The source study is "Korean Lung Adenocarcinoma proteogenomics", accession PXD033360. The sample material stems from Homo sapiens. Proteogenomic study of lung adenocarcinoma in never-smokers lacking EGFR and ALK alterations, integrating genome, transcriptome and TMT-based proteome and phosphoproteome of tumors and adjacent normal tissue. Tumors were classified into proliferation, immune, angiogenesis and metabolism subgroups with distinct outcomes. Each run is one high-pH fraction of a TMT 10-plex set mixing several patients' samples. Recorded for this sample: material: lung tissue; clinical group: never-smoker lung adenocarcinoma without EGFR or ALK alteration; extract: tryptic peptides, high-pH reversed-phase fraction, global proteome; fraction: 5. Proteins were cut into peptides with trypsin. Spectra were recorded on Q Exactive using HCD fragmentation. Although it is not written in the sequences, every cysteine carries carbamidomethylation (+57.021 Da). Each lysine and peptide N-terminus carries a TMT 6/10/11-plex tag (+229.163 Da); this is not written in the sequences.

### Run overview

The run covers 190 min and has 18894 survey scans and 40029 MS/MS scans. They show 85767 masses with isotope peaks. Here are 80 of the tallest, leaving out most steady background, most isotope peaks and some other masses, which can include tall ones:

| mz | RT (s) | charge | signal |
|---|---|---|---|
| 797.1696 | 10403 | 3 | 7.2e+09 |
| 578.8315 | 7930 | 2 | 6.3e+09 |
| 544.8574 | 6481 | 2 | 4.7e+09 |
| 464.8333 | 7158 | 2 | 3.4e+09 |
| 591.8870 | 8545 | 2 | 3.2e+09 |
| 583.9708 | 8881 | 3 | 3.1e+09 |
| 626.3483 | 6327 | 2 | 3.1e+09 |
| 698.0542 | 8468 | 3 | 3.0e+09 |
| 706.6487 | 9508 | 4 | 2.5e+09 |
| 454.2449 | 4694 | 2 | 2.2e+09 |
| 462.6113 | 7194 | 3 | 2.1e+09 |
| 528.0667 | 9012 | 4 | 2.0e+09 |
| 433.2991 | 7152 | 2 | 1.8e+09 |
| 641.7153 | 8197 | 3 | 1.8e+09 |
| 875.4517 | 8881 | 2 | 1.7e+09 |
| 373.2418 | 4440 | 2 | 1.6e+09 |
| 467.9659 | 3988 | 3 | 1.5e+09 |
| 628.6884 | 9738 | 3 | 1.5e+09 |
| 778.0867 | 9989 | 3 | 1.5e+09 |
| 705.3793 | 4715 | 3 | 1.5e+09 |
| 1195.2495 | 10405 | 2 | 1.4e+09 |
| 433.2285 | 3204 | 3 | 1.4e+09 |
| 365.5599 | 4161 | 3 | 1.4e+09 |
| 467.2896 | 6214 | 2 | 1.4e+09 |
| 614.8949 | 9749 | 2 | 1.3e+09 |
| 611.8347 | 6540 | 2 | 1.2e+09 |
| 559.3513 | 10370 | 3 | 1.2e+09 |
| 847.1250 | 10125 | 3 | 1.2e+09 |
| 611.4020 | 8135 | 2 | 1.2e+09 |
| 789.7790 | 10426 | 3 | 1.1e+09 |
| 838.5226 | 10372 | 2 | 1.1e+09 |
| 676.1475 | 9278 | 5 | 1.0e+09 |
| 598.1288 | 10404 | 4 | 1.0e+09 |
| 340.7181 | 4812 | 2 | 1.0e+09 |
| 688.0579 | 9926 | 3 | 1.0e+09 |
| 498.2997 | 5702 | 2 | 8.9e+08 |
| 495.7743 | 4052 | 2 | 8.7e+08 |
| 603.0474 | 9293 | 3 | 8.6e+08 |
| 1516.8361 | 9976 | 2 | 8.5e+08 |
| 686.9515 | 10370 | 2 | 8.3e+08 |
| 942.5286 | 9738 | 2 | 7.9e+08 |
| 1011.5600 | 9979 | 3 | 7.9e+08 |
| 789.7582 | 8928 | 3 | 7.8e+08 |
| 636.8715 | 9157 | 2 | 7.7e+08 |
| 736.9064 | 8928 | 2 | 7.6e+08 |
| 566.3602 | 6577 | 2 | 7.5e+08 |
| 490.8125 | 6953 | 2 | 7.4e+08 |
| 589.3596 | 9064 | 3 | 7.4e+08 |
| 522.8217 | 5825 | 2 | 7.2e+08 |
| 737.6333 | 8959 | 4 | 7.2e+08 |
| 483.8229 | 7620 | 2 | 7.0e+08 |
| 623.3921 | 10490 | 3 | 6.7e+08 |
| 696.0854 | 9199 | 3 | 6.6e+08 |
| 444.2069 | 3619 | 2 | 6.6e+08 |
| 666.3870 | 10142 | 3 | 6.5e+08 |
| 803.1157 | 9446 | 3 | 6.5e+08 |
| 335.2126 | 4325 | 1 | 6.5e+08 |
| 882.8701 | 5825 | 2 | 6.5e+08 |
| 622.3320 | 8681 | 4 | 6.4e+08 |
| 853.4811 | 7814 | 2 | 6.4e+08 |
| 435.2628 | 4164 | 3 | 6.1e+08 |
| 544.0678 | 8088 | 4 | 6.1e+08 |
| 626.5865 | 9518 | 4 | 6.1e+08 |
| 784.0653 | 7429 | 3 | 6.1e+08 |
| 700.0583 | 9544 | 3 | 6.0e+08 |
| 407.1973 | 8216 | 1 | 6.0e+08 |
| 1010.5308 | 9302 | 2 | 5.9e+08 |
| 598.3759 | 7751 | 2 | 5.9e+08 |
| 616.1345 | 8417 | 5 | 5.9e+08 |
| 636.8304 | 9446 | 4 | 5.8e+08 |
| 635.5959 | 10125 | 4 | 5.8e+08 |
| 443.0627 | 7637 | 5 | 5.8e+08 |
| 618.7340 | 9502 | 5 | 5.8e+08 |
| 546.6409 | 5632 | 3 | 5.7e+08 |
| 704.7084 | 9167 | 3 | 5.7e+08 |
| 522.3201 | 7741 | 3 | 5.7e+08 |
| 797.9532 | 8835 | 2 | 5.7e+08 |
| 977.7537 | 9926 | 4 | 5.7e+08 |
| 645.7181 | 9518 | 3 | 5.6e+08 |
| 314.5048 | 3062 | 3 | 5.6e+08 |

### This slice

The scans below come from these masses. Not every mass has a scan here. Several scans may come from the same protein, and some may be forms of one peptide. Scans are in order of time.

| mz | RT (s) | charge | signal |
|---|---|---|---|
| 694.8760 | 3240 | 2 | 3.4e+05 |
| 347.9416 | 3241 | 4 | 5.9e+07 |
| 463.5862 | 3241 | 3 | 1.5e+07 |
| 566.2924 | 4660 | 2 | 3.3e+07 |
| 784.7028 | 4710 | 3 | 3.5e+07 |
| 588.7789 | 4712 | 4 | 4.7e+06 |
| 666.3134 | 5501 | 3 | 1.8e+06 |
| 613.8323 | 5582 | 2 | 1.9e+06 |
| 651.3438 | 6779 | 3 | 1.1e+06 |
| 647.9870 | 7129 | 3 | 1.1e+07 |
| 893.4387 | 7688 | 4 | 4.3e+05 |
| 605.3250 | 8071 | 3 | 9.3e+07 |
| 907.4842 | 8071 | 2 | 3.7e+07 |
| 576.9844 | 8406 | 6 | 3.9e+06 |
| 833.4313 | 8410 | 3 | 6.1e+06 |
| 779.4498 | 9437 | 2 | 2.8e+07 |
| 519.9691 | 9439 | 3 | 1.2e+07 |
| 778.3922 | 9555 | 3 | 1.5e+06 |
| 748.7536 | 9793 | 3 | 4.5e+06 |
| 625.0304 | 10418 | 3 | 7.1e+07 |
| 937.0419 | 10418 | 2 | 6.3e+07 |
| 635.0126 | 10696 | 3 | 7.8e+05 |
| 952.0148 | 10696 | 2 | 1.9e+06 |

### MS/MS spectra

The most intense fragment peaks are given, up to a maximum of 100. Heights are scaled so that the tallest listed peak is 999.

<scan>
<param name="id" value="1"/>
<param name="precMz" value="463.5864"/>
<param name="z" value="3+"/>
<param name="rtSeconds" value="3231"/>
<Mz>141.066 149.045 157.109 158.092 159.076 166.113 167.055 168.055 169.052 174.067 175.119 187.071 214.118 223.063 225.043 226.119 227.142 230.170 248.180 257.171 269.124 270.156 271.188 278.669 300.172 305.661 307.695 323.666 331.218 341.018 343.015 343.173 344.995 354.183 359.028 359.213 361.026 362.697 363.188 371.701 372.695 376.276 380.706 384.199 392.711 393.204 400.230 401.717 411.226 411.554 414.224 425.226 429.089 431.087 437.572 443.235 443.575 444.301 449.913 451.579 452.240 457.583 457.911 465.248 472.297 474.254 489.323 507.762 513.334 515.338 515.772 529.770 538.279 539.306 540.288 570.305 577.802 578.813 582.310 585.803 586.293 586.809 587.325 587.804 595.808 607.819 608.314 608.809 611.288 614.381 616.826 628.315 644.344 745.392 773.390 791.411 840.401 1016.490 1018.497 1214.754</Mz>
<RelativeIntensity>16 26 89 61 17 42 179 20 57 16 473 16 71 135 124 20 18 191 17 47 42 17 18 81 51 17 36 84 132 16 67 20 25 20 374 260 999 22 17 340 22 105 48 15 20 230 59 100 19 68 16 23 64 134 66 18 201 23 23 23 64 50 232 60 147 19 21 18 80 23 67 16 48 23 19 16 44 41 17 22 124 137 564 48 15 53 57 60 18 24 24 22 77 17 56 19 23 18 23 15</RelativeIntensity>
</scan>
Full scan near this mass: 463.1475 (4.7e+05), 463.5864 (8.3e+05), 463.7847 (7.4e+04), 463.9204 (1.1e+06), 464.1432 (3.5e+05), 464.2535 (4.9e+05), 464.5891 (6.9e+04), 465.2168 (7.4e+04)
Proposed sequence: ELDGERERR - 0.99
Fragment matches: 175.119 [y1], 331.218 [y2], 166.113 [y2^2+], 401.717 [y6^2+], 515.772 [y8^2+], 359.213 [b1], 472.297 [b2], 587.325 [b3], 644.344 [b4], 773.390 [b5], 465.248 [b6^2+], 529.770 [b7^2+], 607.819 [b8^2+], 157.109 [y1-H2O], 158.092 [y1-NH3], 443.235 [y3-NH3], 300.172 [y4-NH3^2+], 392.711 [y6-H2O^2+], 393.204 [y6-NH3^2+], 444.301 [a2], 745.392 [a5], 457.583 [prec-H2O^3+], 457.911 [prec-NH3^3+], 343.173 [internal GER], 230.170 [cleaved tag]

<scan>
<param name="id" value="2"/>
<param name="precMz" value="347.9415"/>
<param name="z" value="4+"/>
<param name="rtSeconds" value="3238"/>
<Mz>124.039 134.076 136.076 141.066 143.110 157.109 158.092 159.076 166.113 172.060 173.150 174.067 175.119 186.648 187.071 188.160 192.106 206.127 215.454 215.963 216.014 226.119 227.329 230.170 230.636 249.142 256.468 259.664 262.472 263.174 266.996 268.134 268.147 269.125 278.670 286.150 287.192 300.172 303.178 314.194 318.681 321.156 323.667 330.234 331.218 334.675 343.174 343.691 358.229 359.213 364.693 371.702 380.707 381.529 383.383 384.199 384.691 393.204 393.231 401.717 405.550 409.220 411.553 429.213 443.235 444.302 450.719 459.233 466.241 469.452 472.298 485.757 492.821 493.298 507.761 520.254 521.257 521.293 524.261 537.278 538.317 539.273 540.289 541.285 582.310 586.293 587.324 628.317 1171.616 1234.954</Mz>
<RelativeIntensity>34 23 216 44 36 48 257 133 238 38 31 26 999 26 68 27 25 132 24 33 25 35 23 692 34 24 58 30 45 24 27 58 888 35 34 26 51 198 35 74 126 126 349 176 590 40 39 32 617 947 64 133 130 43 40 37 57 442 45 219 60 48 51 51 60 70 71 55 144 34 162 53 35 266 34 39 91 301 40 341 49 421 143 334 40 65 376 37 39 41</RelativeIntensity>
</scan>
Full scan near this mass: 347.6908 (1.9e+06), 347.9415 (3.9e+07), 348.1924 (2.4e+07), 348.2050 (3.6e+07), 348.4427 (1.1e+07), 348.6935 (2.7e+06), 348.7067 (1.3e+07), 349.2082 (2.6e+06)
The same neutral mass as scan 1, in a different charge state and at about the same time. Recurring here: scan 1's b1, b2, b3, y1, y2, y2^2+ and y6^2+.
Proposed sequence: ELDGERERR - 0.99
Fragment matches: 175.119 [y1], 331.218 [y2], 166.113 [y2^2+], 230.636 [y3^2+], 206.127 [y4^3+], 249.142 [y5^3+], 401.717 [y6^2+], 268.147 [y6^3+], 459.233 [y7^2+], 359.213 [b1], 472.298 [b2], 587.324 [b3], 405.550 [b8^3+], 157.109 [y1-H2O], 158.092 [y1-NH3], 314.194 [y2-NH3], 443.235 [y3-NH3], 300.172 [y4-NH3^2+], 364.693 [y5-NH3^2+], 393.204 [y6-NH3^2+], 450.719 [y7-NH3^2+], 521.257 [b7-NH3^2+], 444.302 [a2], 159.076 [internal GE-CO], 187.071 [internal GE], 286.150 [internal ER], 343.174 [internal GER], 230.170 [cleaved tag]

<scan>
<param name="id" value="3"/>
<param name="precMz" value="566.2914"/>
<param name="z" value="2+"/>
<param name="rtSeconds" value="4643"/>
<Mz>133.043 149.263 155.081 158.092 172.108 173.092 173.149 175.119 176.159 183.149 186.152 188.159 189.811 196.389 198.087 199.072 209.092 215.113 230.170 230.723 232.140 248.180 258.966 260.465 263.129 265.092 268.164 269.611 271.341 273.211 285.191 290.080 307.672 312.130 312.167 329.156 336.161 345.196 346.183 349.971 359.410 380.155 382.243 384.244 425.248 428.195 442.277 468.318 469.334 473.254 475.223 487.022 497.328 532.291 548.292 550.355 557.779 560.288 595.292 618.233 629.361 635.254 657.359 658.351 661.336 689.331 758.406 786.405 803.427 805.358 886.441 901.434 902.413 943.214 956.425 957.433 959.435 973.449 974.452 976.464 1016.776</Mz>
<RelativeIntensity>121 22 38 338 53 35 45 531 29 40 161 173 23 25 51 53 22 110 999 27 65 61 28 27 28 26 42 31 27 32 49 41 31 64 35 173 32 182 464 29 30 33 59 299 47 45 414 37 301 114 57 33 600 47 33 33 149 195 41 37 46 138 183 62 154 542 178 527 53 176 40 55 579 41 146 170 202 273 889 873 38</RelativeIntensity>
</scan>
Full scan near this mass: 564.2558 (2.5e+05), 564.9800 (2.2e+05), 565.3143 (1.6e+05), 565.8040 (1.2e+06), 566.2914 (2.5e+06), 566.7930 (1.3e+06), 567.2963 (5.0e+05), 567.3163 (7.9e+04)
Proposed sequence: PGICENGR - 0.99
Fragment matches: 175.119 [y1], 232.140 [y2], 346.183 [y3], 475.223 [y4], 635.254 [y5], 805.358 [y7], 384.244 [b2], 497.328 [b3], 657.359 [b4], 786.405 [b5], 158.092 [y1-NH3], 215.113 [y2-NH3], 329.156 [y3-NH3], 618.233 [y5-NH3], 469.334 [a3], 629.361 [a4], 758.406 [a5], 557.779 [prec-NH3^2+], 133.043 [Imm-C(cam)], 230.170 [cleaved tag]

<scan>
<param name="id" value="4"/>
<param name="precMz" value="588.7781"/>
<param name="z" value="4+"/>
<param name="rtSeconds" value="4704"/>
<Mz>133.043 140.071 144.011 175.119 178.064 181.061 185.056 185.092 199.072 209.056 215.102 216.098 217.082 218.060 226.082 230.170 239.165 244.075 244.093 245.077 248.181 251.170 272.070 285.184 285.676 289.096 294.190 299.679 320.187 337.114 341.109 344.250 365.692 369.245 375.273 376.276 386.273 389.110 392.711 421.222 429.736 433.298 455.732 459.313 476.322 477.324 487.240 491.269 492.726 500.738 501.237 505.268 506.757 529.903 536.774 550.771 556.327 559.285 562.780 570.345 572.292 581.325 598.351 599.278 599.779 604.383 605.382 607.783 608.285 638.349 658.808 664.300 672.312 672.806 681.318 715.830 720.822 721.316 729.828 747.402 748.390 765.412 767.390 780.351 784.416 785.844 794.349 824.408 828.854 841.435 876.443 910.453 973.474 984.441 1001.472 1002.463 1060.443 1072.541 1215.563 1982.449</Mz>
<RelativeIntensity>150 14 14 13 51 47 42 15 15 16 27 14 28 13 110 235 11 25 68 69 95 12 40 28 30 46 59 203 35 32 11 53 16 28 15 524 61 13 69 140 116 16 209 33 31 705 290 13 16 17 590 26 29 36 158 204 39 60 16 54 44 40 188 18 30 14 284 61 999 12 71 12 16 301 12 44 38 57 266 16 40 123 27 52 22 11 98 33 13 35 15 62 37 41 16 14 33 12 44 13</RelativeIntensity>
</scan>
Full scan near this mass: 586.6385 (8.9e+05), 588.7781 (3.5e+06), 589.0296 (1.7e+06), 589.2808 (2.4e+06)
Proposed sequence: RPDGEGCVDENECQTK - 0.99
Fragment matches: 376.276 [y1], 477.324 [y2], 239.165 [y2^2+], 605.382 [y3], 765.412 [y4], 386.273 [b1], 598.351 [b3], 299.679 [b3^2+], 784.416 [b5], 392.711 [b5^2+], 841.435 [b6], 421.222 [b6^2+], 1001.472 [b7], 501.237 [b7^2+], 550.771 [b8^2+], 1215.563 [b9], 608.285 [b9^2+], 672.806 [b10^2+], 729.828 [b11^2+], 794.349 [b12^2+], 459.313 [y2-H2O], 294.190 [y3-H2O^2+], 747.402 [y4-H2O], 748.390 [y4-NH3], 876.443 [y5-H2O], 581.325 [b3-NH3], 638.349 [b4-NH3], 767.390 [b5-NH3], 824.408 [b6-NH3], 984.441 [b7-NH3], 492.726 [b7-NH3^2+], 599.278 [b9-H2O^2+], 664.300 [b10-NH3^2+], 720.822 [b11-H2O^2+], 721.316 [b11-NH3^2+], 973.474 [a7], 215.102 [internal VD], 216.098 [internal EN-CO], 217.082 [internal DE-CO], 218.060 [internal GC], 226.082 [internal EN-H2O], 244.093 [internal EN], 245.077 [internal DE], 289.096 [internal CQ], 133.043 [Imm-C(cam)], 230.170 [cleaved tag]

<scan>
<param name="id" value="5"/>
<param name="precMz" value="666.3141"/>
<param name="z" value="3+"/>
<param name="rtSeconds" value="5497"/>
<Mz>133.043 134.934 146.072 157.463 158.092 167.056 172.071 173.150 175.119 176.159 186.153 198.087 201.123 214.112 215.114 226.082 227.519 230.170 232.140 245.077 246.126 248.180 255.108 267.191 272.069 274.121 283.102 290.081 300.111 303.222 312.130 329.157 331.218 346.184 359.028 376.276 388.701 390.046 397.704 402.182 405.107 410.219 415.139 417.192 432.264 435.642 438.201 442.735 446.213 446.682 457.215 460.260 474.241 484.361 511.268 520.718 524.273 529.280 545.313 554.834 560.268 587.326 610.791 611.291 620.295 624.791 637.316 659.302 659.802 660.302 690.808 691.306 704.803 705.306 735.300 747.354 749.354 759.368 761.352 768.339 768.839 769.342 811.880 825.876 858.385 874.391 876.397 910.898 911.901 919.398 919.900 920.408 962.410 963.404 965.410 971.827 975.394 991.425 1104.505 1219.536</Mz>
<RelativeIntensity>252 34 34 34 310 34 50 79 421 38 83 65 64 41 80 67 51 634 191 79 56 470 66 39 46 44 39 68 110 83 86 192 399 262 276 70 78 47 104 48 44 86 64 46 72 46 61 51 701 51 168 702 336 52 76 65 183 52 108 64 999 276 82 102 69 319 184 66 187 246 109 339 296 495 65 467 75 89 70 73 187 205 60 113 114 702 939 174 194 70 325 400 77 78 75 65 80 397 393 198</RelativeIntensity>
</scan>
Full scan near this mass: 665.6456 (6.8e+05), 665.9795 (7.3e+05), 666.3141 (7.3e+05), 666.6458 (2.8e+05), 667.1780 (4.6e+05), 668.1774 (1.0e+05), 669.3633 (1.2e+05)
Proposed sequence: TECRDIDECLQNGR at M+2 - 0.99
Fragment matches: 175.119 [y1], 232.140 [y2], 346.184 [y3], 474.241 [y4], 587.326 [y5], 747.354 [y6], 876.397 [y7], 991.425 [y8], 1104.505 [y9], 1219.536 [y10], 768.339 [y12^2+], 331.218 [b1], 460.260 [b2], 620.295 [b3], 388.701 [b4^2+], 446.213 [b5^2+], 560.268 [b7^2+], 624.791 [b8^2+], 704.803 [b9^2+], 761.352 [b10^2+], 158.092 [y1-NH3], 215.114 [y2-NH3], 329.157 [y3-NH3], 457.215 [y4-NH3], 858.385 [y7-H2O], 759.368 [b4-NH3], 874.391 [b5-NH3], 303.222 [a1], 432.264 [a2], 172.071 [internal NG], 245.077 [internal DE], 246.126 [internal CL-CO], 272.069 [internal EC-H2O], 274.121 [internal CL], 290.081 [internal EC], 402.182 [internal CLQ], 405.107 [internal DEC], 133.043 [Imm-C(cam)], 230.170 [cleaved tag], 705.306 [b9^2+ iso1], 768.839 [y12^2+ iso1], 769.342 [y12^2+ iso2]

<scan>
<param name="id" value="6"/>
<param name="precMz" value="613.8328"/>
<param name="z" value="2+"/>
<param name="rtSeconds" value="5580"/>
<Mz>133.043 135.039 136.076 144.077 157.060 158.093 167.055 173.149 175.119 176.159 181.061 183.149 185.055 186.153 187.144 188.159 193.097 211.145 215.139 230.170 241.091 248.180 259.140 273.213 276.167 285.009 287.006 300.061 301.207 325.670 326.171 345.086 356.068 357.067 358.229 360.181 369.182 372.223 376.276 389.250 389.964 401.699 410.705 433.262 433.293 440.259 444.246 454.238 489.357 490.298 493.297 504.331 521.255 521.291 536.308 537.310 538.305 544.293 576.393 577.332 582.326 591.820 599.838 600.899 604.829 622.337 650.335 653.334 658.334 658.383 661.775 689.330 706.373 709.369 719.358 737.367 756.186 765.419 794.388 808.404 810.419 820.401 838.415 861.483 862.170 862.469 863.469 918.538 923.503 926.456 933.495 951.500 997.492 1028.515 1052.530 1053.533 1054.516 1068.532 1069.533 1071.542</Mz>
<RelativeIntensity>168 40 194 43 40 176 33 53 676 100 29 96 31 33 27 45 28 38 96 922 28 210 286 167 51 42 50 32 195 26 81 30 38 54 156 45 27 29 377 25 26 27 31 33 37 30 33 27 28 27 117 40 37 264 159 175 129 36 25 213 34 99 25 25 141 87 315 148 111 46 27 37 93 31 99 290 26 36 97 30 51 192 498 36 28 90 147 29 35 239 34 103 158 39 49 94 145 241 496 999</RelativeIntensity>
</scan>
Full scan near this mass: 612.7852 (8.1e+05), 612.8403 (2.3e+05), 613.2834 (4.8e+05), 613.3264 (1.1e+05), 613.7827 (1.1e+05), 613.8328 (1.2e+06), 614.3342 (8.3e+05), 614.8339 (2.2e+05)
Proposed sequence: AGYQ(+0.98)STLTR - 0.99
Fragment matches: 175.119 [y1], 276.167 [y2], 389.250 [y3], 490.298 [y4], 577.332 [y5], 706.373 [y6], 926.456 [y8], 301.207 [b1], 358.229 [b2], 521.291 [b3], 650.335 [b4], 737.367 [b5], 838.415 [b6], 951.500 [b7], 158.093 [y1-NH3], 259.140 [y2-NH3], 372.223 [y3-NH3], 719.358 [b5-H2O], 820.401 [b6-H2O], 933.495 [b7-H2O], 273.213 [a1], 493.297 [a3], 622.337 [a4], 709.369 [a5], 810.419 [a6], 923.503 [a7], 604.829 [prec-H2O^2+], 136.076 [Imm-Y], 230.170 [cleaved tag]

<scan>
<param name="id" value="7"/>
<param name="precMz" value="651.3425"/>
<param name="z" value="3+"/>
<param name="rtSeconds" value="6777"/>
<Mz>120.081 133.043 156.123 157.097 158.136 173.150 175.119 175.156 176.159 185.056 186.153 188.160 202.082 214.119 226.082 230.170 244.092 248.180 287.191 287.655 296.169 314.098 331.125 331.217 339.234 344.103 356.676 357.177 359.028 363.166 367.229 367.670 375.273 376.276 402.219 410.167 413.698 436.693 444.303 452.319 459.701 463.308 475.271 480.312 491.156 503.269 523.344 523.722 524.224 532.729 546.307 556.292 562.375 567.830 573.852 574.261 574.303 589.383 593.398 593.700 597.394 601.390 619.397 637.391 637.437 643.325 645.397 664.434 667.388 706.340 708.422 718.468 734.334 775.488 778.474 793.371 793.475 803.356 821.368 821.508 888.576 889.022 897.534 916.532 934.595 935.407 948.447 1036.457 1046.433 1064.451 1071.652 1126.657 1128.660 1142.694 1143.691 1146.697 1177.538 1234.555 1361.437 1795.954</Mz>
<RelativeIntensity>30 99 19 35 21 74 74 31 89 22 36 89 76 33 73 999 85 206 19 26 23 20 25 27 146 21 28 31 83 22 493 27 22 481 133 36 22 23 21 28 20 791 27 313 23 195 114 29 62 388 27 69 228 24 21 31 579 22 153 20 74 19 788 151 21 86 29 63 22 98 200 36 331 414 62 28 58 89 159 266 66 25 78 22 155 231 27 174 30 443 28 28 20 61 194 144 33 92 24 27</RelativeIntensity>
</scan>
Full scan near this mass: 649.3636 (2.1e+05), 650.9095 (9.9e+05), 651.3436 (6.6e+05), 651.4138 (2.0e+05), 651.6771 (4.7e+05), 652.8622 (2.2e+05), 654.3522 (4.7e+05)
Proposed sequence: GDTACSNEIGVGVSK - 0.99
Fragment matches: 376.276 [y1], 463.308 [y2], 562.375 [y3], 619.397 [y4], 718.468 [y5], 775.488 [y6], 888.576 [y7], 287.191 [b1], 402.219 [b2], 503.269 [b3], 574.303 [b4], 734.334 [b5], 821.368 [b6], 935.407 [b7], 1064.451 [b8], 1177.538 [b9], 1234.555 [b10], 601.390 [y4-H2O], 556.292 [b4-H2O], 803.356 [b6-H2O], 1046.433 [b8-H2O], 475.271 [a3], 546.307 [a4], 706.340 [a5], 793.371 [a6], 1036.457 [a8], 157.097 [internal GV], 202.082 [internal SN], 214.119 [internal GVG], 226.082 [internal NE-H2O], 244.092 [internal NE], 331.125 [internal SNE], 357.177 [internal NEI], 491.156 [internal CSNE], 133.043 [Imm-C(cam)], 230.170 [cleaved tag]

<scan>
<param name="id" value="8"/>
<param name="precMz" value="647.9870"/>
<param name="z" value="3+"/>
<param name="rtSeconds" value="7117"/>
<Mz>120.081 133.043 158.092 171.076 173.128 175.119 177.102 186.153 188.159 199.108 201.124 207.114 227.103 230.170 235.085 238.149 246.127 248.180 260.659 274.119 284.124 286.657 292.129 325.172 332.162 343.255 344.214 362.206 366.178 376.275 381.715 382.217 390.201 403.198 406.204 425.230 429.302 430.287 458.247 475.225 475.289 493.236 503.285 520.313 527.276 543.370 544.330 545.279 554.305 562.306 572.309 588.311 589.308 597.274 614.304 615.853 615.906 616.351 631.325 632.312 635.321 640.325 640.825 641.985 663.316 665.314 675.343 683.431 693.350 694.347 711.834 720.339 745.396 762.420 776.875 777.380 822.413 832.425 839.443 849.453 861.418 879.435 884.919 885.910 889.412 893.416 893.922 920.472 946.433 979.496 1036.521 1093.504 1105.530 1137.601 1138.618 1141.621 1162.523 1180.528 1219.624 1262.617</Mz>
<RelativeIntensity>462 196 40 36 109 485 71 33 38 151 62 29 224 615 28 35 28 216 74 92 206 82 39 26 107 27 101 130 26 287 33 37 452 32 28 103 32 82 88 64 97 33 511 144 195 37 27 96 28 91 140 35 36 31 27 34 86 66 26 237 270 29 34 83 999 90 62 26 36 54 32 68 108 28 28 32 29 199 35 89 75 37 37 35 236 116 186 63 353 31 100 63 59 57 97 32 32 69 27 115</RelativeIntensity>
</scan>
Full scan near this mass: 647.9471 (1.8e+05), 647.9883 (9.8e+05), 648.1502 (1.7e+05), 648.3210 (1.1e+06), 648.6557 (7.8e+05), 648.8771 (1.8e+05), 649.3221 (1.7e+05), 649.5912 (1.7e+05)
Proposed sequence: CLCPEGFSLSSSGRR - 0.99
Fragment matches: 175.119 [y1], 562.306 [y5], 325.172 [y6^2+], 762.420 [y7], 381.715 [y7^2+], 849.453 [y8], 425.230 [y8^2+], 527.276 [y10^2+], 640.325 [y12^2+], 720.339 [y13^2+], 776.875 [y14^2+], 390.201 [b1], 503.285 [b2], 663.316 [b3], 889.412 [b5], 946.433 [b6], 1093.504 [b7], 1180.528 [b8], 158.092 [y1-NH3], 458.247 [y4-NH3], 545.279 [y5-NH3], 631.325 [y6-H2O], 632.312 [y6-NH3], 745.396 [y7-NH3], 832.425 [y8-NH3], 979.496 [y9-NH3], 1036.521 [y10-NH3], 1262.617 [y12-NH3], 1162.523 [b8-H2O], 362.206 [a1], 475.289 [a2], 635.321 [a3], 861.418 [a5], 641.985 [prec-H2O^3+], 173.128 [internal SL-CO], 199.108 [internal PE-CO], 201.124 [internal SL], 227.103 [internal PE], 274.119 [internal GFS-H2O], 284.124 [internal PEG], 292.129 [internal GFS], 120.081 [Imm-F], 133.043 [Imm-C(cam)], 230.170 [cleaved tag], 640.825 [y12^2+ iso1], 777.380 [y14^2+ iso1]

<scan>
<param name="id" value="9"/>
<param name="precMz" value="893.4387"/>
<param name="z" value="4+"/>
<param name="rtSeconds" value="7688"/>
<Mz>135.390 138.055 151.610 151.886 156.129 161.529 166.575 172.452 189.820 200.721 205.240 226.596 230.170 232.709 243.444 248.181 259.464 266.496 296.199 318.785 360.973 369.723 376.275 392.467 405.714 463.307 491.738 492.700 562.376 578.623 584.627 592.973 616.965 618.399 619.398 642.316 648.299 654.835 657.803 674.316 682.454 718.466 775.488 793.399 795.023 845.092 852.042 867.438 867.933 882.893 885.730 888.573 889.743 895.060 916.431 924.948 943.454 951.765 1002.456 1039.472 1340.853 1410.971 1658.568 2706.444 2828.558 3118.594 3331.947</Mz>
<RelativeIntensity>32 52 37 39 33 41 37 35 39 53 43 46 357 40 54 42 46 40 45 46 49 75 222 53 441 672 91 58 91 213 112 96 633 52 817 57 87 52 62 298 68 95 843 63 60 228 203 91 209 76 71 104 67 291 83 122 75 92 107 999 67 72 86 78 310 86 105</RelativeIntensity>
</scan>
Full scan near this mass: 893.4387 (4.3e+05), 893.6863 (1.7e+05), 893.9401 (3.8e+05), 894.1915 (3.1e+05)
Compared with scan 7, the neutral mass is about 1618.72 Da heavier. Shared peaks include that scan's y1, y2, y3, y4, y5, y6 and y7.
Proposed sequence: SGNCYLDIRPRGDN(+0.98)GDTACSNEIGVGVSK - 0.90
Fragment matches: 376.275 [y1], 463.307 [y2], 562.376 [y3], 619.398 [y4], 718.466 [y5], 775.488 [y6], 888.573 [y7], 648.299 [b4], 1039.472 [b7], 654.835 [b9^2+], 867.438 [b13^2+], 578.623 [b13^3+], 924.948 [b14^2+], 616.965 [b14^3+], 674.316 [b16^3+], 852.042 [b21^3+], 895.060 [b22^3+], 951.765 [b24^3+], 916.431 [b14-NH3^2+], 1002.456 [b16-NH3^2+], 230.170 [cleaved tag]

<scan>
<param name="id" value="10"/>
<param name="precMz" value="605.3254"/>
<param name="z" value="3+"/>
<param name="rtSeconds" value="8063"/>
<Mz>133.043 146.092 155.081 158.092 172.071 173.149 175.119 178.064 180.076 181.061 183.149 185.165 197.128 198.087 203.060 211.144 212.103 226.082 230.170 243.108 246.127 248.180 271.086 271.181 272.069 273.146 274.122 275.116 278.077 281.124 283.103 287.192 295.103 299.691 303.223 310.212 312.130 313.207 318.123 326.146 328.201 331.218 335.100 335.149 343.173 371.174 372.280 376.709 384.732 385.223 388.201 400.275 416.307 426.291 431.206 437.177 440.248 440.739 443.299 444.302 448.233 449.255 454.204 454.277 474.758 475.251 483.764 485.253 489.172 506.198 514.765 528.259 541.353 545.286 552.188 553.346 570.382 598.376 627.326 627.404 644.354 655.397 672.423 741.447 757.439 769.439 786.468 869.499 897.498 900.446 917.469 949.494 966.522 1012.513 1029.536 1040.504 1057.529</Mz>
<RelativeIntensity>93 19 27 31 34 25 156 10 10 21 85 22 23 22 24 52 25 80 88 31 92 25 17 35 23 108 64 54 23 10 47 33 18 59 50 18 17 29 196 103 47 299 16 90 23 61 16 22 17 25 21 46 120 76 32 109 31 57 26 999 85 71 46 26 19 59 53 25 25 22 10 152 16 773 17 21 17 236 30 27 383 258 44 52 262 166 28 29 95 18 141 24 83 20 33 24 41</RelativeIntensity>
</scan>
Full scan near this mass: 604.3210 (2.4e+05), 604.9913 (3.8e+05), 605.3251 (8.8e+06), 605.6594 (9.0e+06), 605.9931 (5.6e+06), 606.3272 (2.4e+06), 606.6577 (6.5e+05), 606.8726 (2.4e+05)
Proposed sequence: TLPGGNQCIVPICR - 0.99
Fragment matches: 175.119 [y1], 335.149 [y2], 448.233 [y3], 545.286 [y4], 273.146 [y4^2+], 644.354 [y5], 757.439 [y6], 917.469 [y7], 331.218 [b1], 444.302 [b2], 541.353 [b3], 598.376 [b4], 655.397 [b5], 769.439 [b6], 897.498 [b7], 1057.529 [b8], 158.092 [y1-NH3], 318.123 [y2-NH3], 431.206 [y3-NH3], 528.259 [y4-NH3], 627.326 [y5-NH3], 900.446 [y7-NH3], 426.291 [b2-H2O], 1040.504 [b8-NH3], 303.223 [a1], 416.307 [a2], 570.382 [a4], 627.404 [a5], 741.447 [a6], 869.499 [a7], 1029.536 [a8], 155.081 [internal PG], 172.071 [internal GN], 183.149 [internal LP-CO], 197.128 [internal VP], 211.144 [internal LP], 212.103 [internal PGG], 243.108 [internal NQ], 246.127 [internal CI-CO], 274.122 [internal CI], 310.212 [internal IVP], 326.146 [internal PGGN], 371.174 [internal PIC], 454.204 [internal PGGNQ], 133.043 [Imm-C(cam)], 230.170 [cleaved tag]

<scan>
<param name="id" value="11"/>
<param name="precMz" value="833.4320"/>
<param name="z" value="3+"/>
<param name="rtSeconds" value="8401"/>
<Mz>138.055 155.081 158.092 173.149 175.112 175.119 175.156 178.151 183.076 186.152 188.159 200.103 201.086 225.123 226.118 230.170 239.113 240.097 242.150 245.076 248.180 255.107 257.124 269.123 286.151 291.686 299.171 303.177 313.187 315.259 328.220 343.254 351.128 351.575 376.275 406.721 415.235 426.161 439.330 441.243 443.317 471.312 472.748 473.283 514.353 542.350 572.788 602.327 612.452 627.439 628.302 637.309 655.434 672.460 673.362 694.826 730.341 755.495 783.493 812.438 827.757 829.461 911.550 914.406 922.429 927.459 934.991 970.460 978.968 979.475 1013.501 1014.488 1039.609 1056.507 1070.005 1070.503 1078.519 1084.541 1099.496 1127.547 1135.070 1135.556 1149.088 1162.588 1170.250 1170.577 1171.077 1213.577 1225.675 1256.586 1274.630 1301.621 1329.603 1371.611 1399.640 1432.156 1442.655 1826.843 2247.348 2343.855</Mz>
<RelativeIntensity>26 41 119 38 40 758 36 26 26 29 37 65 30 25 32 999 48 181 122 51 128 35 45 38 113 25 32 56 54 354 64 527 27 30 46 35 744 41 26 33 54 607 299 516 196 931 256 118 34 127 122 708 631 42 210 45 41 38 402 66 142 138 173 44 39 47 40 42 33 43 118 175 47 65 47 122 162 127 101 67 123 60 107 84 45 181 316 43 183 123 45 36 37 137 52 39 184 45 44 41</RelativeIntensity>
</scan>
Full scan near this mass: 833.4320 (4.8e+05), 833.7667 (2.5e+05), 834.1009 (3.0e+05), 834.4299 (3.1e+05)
Proposed sequence: IQALQQQADEAEDRAQ(+0.98)GLQR - 0.99
Fragment matches: 175.119 [y1], 303.177 [y2], 473.283 [y4], 602.327 [y5], 673.362 [y6], 829.461 [y7], 415.235 [y7^2+], 472.748 [y8^2+], 572.788 [y10^2+], 637.309 [y11^2+], 694.826 [y12^2+], 730.341 [y13^2+], 922.429 [y16^2+], 978.968 [y17^2+], 1014.488 [y18^2+], 1078.519 [y19^2+], 343.254 [b1], 471.312 [b2], 542.350 [b3], 655.434 [b4], 783.493 [b5], 911.550 [b6], 1039.609 [b7], 1225.675 [b9], 1013.501 [b16^2+], 1162.588 [b19^2+], 158.092 [y1-NH3], 286.151 [y2-NH3], 812.438 [y7-NH3], 406.721 [y7-NH3^2+], 927.459 [y8-NH3], 1056.507 [y9-NH3], 1127.547 [y10-NH3], 1256.586 [y11-NH3], 628.302 [y11-H2O^2+], 1371.611 [y12-NH3], 1442.655 [y13-NH3], 970.460 [y17-NH3^2+], 1070.005 [y19-NH3^2+], 315.259 [a1], 443.317 [a2], 514.353 [a3], 627.439 [a4], 755.495 [a5], 827.757 [prec-NH3^3+], 183.076 [internal EA-H2O], 200.103 [internal QA], 201.086 [internal EA], 242.150 [internal LQ], 245.076 [internal DE], 257.124 [internal QQ], 299.171 [internal GLQ], 313.187 [internal QAL], 441.243 [internal QALQ], 230.170 [cleaved tag], 979.475 [y17^2+ iso1]

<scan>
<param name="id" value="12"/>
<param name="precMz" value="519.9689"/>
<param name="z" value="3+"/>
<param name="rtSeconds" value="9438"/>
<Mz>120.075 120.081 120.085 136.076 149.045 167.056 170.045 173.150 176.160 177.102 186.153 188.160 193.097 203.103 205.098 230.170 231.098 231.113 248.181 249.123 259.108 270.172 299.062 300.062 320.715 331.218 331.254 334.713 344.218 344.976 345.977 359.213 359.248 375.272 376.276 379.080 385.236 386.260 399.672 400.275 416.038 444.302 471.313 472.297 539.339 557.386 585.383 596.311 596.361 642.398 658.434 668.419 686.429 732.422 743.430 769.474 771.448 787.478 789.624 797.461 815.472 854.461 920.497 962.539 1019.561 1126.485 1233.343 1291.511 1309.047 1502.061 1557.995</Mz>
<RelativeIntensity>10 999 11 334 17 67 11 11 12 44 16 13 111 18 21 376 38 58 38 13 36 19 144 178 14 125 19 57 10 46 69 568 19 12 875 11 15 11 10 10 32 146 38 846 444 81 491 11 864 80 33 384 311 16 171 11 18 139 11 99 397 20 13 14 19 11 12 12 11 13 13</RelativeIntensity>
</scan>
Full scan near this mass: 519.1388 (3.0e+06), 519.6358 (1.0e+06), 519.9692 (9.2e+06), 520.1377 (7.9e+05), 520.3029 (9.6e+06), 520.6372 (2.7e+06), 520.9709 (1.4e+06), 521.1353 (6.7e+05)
Proposed sequence: ELLTEFGYK - 0.99
Fragment matches: 376.276 [y1], 539.339 [y2], 270.172 [y2^2+], 596.361 [y3], 743.430 [y4], 359.213 [b1], 472.297 [b2], 585.383 [b3], 686.429 [b4], 815.472 [b5], 962.539 [b6], 1019.561 [b7], 359.248 [y1-NH3], 854.461 [y5-H2O], 668.419 [b4-H2O], 797.461 [b5-H2O], 331.218 [a1], 444.302 [a2], 557.386 [a3], 658.434 [a4], 787.478 [a5], 177.102 [internal FG-CO], 203.103 [internal TE-CO], 205.098 [internal FG], 231.098 [internal TE], 120.081 [Imm-F], 136.076 [Imm-Y], 230.170 [cleaved tag]

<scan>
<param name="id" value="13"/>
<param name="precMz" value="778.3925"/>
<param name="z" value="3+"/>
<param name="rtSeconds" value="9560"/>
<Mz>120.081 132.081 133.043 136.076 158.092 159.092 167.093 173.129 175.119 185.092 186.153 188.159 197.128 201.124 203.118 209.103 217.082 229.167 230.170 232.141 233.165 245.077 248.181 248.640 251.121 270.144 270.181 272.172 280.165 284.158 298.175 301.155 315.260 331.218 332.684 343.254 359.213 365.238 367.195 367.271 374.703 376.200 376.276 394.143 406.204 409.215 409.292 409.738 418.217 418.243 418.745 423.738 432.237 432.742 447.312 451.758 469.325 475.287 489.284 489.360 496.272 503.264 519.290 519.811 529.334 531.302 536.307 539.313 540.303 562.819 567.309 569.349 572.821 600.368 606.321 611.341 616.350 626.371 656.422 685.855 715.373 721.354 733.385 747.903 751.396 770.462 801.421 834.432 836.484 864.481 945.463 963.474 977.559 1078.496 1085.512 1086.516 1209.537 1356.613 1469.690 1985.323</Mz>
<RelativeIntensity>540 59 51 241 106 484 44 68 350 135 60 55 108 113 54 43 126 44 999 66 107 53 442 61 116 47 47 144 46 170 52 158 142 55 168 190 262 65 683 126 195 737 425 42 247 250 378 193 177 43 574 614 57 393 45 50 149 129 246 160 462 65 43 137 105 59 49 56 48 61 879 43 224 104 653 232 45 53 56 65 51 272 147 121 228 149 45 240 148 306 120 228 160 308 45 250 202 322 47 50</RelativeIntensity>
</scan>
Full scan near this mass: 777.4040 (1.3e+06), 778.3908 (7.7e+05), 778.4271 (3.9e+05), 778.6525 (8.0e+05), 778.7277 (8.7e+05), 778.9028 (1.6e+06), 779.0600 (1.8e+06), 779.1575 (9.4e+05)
Proposed sequence: EHAPSIIFMDEIDSIGSSR - 0.99
Fragment matches: 175.119 [y1], 406.204 [y4], 519.290 [y5], 606.321 [y6], 721.354 [y7], 834.432 [y8], 963.474 [y9], 1078.496 [y10], 1209.537 [y11], 1356.613 [y12], 1469.690 [y13], 359.213 [b1], 496.272 [b2], 248.640 [b2^2+], 567.309 [b3], 284.158 [b3^2+], 332.684 [b4^2+], 751.396 [b5], 376.200 [b5^2+], 864.481 [b6], 432.742 [b6^2+], 977.559 [b7], 489.284 [b7^2+], 562.819 [b8^2+], 685.855 [b10^2+], 158.092 [y1-NH3], 945.463 [y9-H2O], 733.385 [b5-H2O], 367.195 [b5-H2O^2+], 423.738 [b6-H2O^2+], 331.218 [a1], 539.313 [a3], 836.484 [a6], 173.129 [internal SI-CO], 185.092 [internal PS], 201.124 [internal SI], 209.103 [internal HA], 217.082 [internal DE-CO], 245.077 [internal DE], 280.165 [internal PSI-H2O], 298.175 [internal PSI], 394.143 [internal FMD], 120.081 [Imm-F], 230.170 [cleaved tag]

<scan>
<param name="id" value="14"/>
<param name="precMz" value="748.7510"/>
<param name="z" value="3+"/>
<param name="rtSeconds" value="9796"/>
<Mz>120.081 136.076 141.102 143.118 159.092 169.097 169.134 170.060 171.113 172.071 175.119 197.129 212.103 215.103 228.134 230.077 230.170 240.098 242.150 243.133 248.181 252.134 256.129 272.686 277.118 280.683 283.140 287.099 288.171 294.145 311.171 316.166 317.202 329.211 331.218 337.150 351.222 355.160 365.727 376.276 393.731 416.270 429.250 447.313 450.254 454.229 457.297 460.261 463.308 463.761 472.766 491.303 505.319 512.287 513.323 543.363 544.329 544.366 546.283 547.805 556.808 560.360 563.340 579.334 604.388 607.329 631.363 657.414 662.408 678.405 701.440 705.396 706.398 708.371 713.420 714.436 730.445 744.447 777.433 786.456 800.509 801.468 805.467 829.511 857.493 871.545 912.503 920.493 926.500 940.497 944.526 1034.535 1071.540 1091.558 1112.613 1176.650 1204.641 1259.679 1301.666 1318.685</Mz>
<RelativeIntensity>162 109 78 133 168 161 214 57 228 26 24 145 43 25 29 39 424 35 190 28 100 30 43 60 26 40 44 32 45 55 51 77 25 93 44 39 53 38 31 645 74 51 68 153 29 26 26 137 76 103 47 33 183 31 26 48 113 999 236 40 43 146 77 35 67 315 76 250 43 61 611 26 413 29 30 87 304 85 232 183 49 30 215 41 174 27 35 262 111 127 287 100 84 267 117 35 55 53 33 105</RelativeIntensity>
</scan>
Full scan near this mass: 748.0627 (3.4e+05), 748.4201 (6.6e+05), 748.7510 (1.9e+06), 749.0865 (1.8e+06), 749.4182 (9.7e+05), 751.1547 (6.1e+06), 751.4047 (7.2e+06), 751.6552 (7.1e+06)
Proposed sequence: TEFVVDNGLNPVWPAK - 0.99
Fragment matches: 376.276 [y1], 447.313 [y2], 544.366 [y3], 272.686 [y3^2+], 730.445 [y4], 365.727 [y4^2+], 829.511 [y5], 331.218 [b1], 460.261 [b2], 607.329 [b3], 706.398 [b4], 805.467 [b5], 920.493 [b6], 1034.535 [b7], 1091.558 [b8], 1204.641 [b9], 1318.685 [b10], 713.420 [y4-NH3], 1301.666 [b10-NH3], 579.334 [a3], 678.405 [a4], 1176.650 [a9], 287.099 [internal DNG], 311.171 [internal NPV], 120.081 [Imm-F], 159.092 [Imm-W], 230.170 [cleaved tag]

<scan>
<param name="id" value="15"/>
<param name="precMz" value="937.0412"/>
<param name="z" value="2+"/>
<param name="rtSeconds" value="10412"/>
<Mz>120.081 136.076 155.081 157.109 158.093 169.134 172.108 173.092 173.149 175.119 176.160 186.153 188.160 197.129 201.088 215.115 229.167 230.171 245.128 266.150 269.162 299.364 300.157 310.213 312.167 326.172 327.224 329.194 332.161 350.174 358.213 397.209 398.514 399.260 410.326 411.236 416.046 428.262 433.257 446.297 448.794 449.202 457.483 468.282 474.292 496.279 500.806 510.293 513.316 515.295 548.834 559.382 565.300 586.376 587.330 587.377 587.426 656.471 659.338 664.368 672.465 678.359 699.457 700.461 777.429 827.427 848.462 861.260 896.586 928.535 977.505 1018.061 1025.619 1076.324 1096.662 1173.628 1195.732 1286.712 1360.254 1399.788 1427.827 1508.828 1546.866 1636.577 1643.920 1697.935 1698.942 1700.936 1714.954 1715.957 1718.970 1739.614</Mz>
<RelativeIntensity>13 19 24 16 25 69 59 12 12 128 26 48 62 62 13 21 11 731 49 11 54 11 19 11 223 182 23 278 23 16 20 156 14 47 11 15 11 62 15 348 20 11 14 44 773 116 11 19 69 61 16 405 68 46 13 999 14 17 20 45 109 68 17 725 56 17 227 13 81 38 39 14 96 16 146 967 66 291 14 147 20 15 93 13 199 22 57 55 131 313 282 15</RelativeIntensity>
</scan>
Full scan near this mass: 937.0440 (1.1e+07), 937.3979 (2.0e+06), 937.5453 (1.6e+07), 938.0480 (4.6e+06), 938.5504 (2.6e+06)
Proposed sequence: PFLLPVEAVYSVPGR - 0.99
Fragment matches: 175.119 [y1], 329.194 [y3], 428.262 [y4], 515.295 [y5], 678.359 [y6], 777.429 [y7], 848.462 [y8], 977.505 [y9], 1173.628 [y11], 1286.712 [y12], 1399.788 [y13], 1546.866 [y14], 327.224 [b1], 474.292 [b2], 587.377 [b3], 700.461 [b4], 896.586 [b6], 1025.619 [b7], 1096.662 [b8], 1195.732 [b9], 157.109 [y1-H2O], 158.093 [y1-NH3], 215.115 [y2-NH3], 312.167 [y3-NH3], 411.236 [y4-NH3], 1427.827 [b11-H2O], 446.297 [a2], 559.382 [a3], 672.465 [a4], 928.535 [prec-NH3^2+], 155.081 [internal PG], 169.134 [internal PV-CO], 173.092 [internal EA-CO], 197.129 [internal PV], 201.088 [internal EA], 300.157 [internal VEA], 310.213 [internal LPV], 326.172 [internal PVE], 332.161 [internal VYS-H2O], 350.174 [internal VYS], 397.209 [internal PVEA], 496.279 [internal PVEAV], 659.338 [internal PVEAVY], 120.081 [Imm-F], 136.076 [Imm-Y], 230.171 [cleaved tag]

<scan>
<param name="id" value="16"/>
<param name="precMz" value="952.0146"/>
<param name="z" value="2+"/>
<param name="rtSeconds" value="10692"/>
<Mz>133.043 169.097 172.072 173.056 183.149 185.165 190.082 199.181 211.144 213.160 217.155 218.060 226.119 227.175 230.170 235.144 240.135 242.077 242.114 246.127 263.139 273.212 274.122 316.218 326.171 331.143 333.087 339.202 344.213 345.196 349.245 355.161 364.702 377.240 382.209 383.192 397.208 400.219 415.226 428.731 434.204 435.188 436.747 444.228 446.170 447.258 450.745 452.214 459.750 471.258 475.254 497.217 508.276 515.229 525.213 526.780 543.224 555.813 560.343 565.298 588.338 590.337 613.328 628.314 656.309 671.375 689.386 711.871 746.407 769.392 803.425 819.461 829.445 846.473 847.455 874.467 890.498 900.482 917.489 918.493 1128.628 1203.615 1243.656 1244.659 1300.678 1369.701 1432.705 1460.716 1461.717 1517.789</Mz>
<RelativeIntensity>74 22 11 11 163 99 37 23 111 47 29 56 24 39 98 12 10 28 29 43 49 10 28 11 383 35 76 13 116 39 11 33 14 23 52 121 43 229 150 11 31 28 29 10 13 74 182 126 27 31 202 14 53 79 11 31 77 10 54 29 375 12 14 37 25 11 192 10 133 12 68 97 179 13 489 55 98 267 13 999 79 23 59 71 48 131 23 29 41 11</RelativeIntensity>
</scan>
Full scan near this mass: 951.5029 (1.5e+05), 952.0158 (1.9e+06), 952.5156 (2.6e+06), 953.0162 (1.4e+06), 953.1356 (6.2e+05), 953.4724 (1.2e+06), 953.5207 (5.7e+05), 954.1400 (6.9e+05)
Proposed sequence: NMITGTAPLDGCILVV - 0.99
Fragment matches: 217.155 [y2], 344.213 [b1], 475.254 [b2], 588.338 [b3], 689.386 [b4], 746.407 [b5], 847.455 [b6], 918.493 [b7], 1128.628 [b9], 1243.656 [b10], 1300.678 [b11], 1460.716 [b12], 671.375 [b4-H2O], 829.445 [b6-H2O], 900.482 [b7-H2O], 316.218 [a1], 447.258 [a2], 560.343 [a3], 819.461 [a6], 890.498 [a7], 1432.705 [a12], 169.097 [internal AP], 173.056 [internal DG], 183.149 [internal PL-CO], 185.165 [internal LV-CO], 199.181 [internal IL-CO], 211.144 [internal PL], 213.160 [internal LV], 218.060 [internal GC], 227.175 [internal IL], 246.127 [internal CI-CO], 274.122 [internal CI], 326.171 [internal PLD], 331.143 [internal GCI], 333.087 [internal DGC], 383.192 [internal PLDG], 397.208 [internal APLD], 444.228 [internal GCIL], 446.170 [internal LDGC], 543.224 [internal PLDGC], 656.309 [internal PLDGCI], 133.043 [Imm-C(cam)], 230.170 [cleaved tag], 1244.659 [b10 iso1], 1461.717 [b12 iso1]

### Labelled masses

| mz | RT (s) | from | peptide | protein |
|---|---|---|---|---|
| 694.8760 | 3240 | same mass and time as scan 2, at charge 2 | ELDGERERR | TPM4 |
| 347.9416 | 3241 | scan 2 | ELDGERERR | TPM4 |
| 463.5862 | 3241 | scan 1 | ELDGERERR | TPM4 |
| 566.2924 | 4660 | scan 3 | PGICENGR | FBN1 (or a close relative) |
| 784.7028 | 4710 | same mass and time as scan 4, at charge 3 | RPDGEGCVDENECQTK | FBN1 |
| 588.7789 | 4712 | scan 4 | RPDGEGCVDENECQTK | FBN1 |
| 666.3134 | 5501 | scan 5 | TECRDIDECLQNGR at M+2 | FBN1 |
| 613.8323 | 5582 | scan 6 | AGYQ(+0.98)STLTR | FBN1 |
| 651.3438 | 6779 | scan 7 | GDTACSNEIGVGVSK | FBN1 |
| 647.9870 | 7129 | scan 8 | CLCPEGFSLSSSGRR | FBN1 |
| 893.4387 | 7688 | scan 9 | SGNCYLDIRPRGDN(+0.98)GDTACSNEIGVGVSK | FBN1 |
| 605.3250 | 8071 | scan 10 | TLPGGNQCIVPICR | FBN1 (or a close relative) |
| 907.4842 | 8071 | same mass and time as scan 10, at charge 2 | TLPGGNQCIVPICR | FBN1 (or a close relative) |
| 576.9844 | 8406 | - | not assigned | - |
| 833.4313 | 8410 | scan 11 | IQALQQQADEAEDRAQ(+0.98)GLQR | TPM4 |
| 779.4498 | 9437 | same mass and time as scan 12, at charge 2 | ELLTEFGYK | TUFM |
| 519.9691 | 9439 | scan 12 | ELLTEFGYK | TUFM |
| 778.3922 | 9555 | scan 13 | EHAPSIIFMDEIDSIGSSR | PSMC5 |
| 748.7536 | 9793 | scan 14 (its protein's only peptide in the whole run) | TEFVVDNGLNPVWPAK | PLCG1 (rests on one peptide) |
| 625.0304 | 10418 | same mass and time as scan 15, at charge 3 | PFLLPVEAVYSVPGR | TUFM |
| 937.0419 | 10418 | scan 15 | PFLLPVEAVYSVPGR | TUFM |
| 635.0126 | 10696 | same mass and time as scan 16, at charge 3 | NMITGTAPLDGCILVV | TUFM |
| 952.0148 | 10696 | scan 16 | NMITGTAPLDGCILVV | TUFM |

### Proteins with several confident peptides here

- Scans 1, 2 and 11: 2 peptides of Tropomyosin alpha-4 chain (TPM4, P67936). These scans cover residues 14-42 of its 248 residues.
- Scans 3, 4, 5, 6, 7, 8, 9 and 10: 8 peptides of Fibrillin-1 (FBN1, P35555). These scans cover residues 73-86, 517-539, 1531-1559, 2038-2052 and 2283-2306 of its 2871 residues. 2 of the peptides could also come from a close relative.
- Scans 12, 15 and 16: 3 peptides of Elongation factor Tu, mitochondrial (TUFM, P49411). These scans cover residues 139-154, 204-212 and 260-274 of its 455 residues.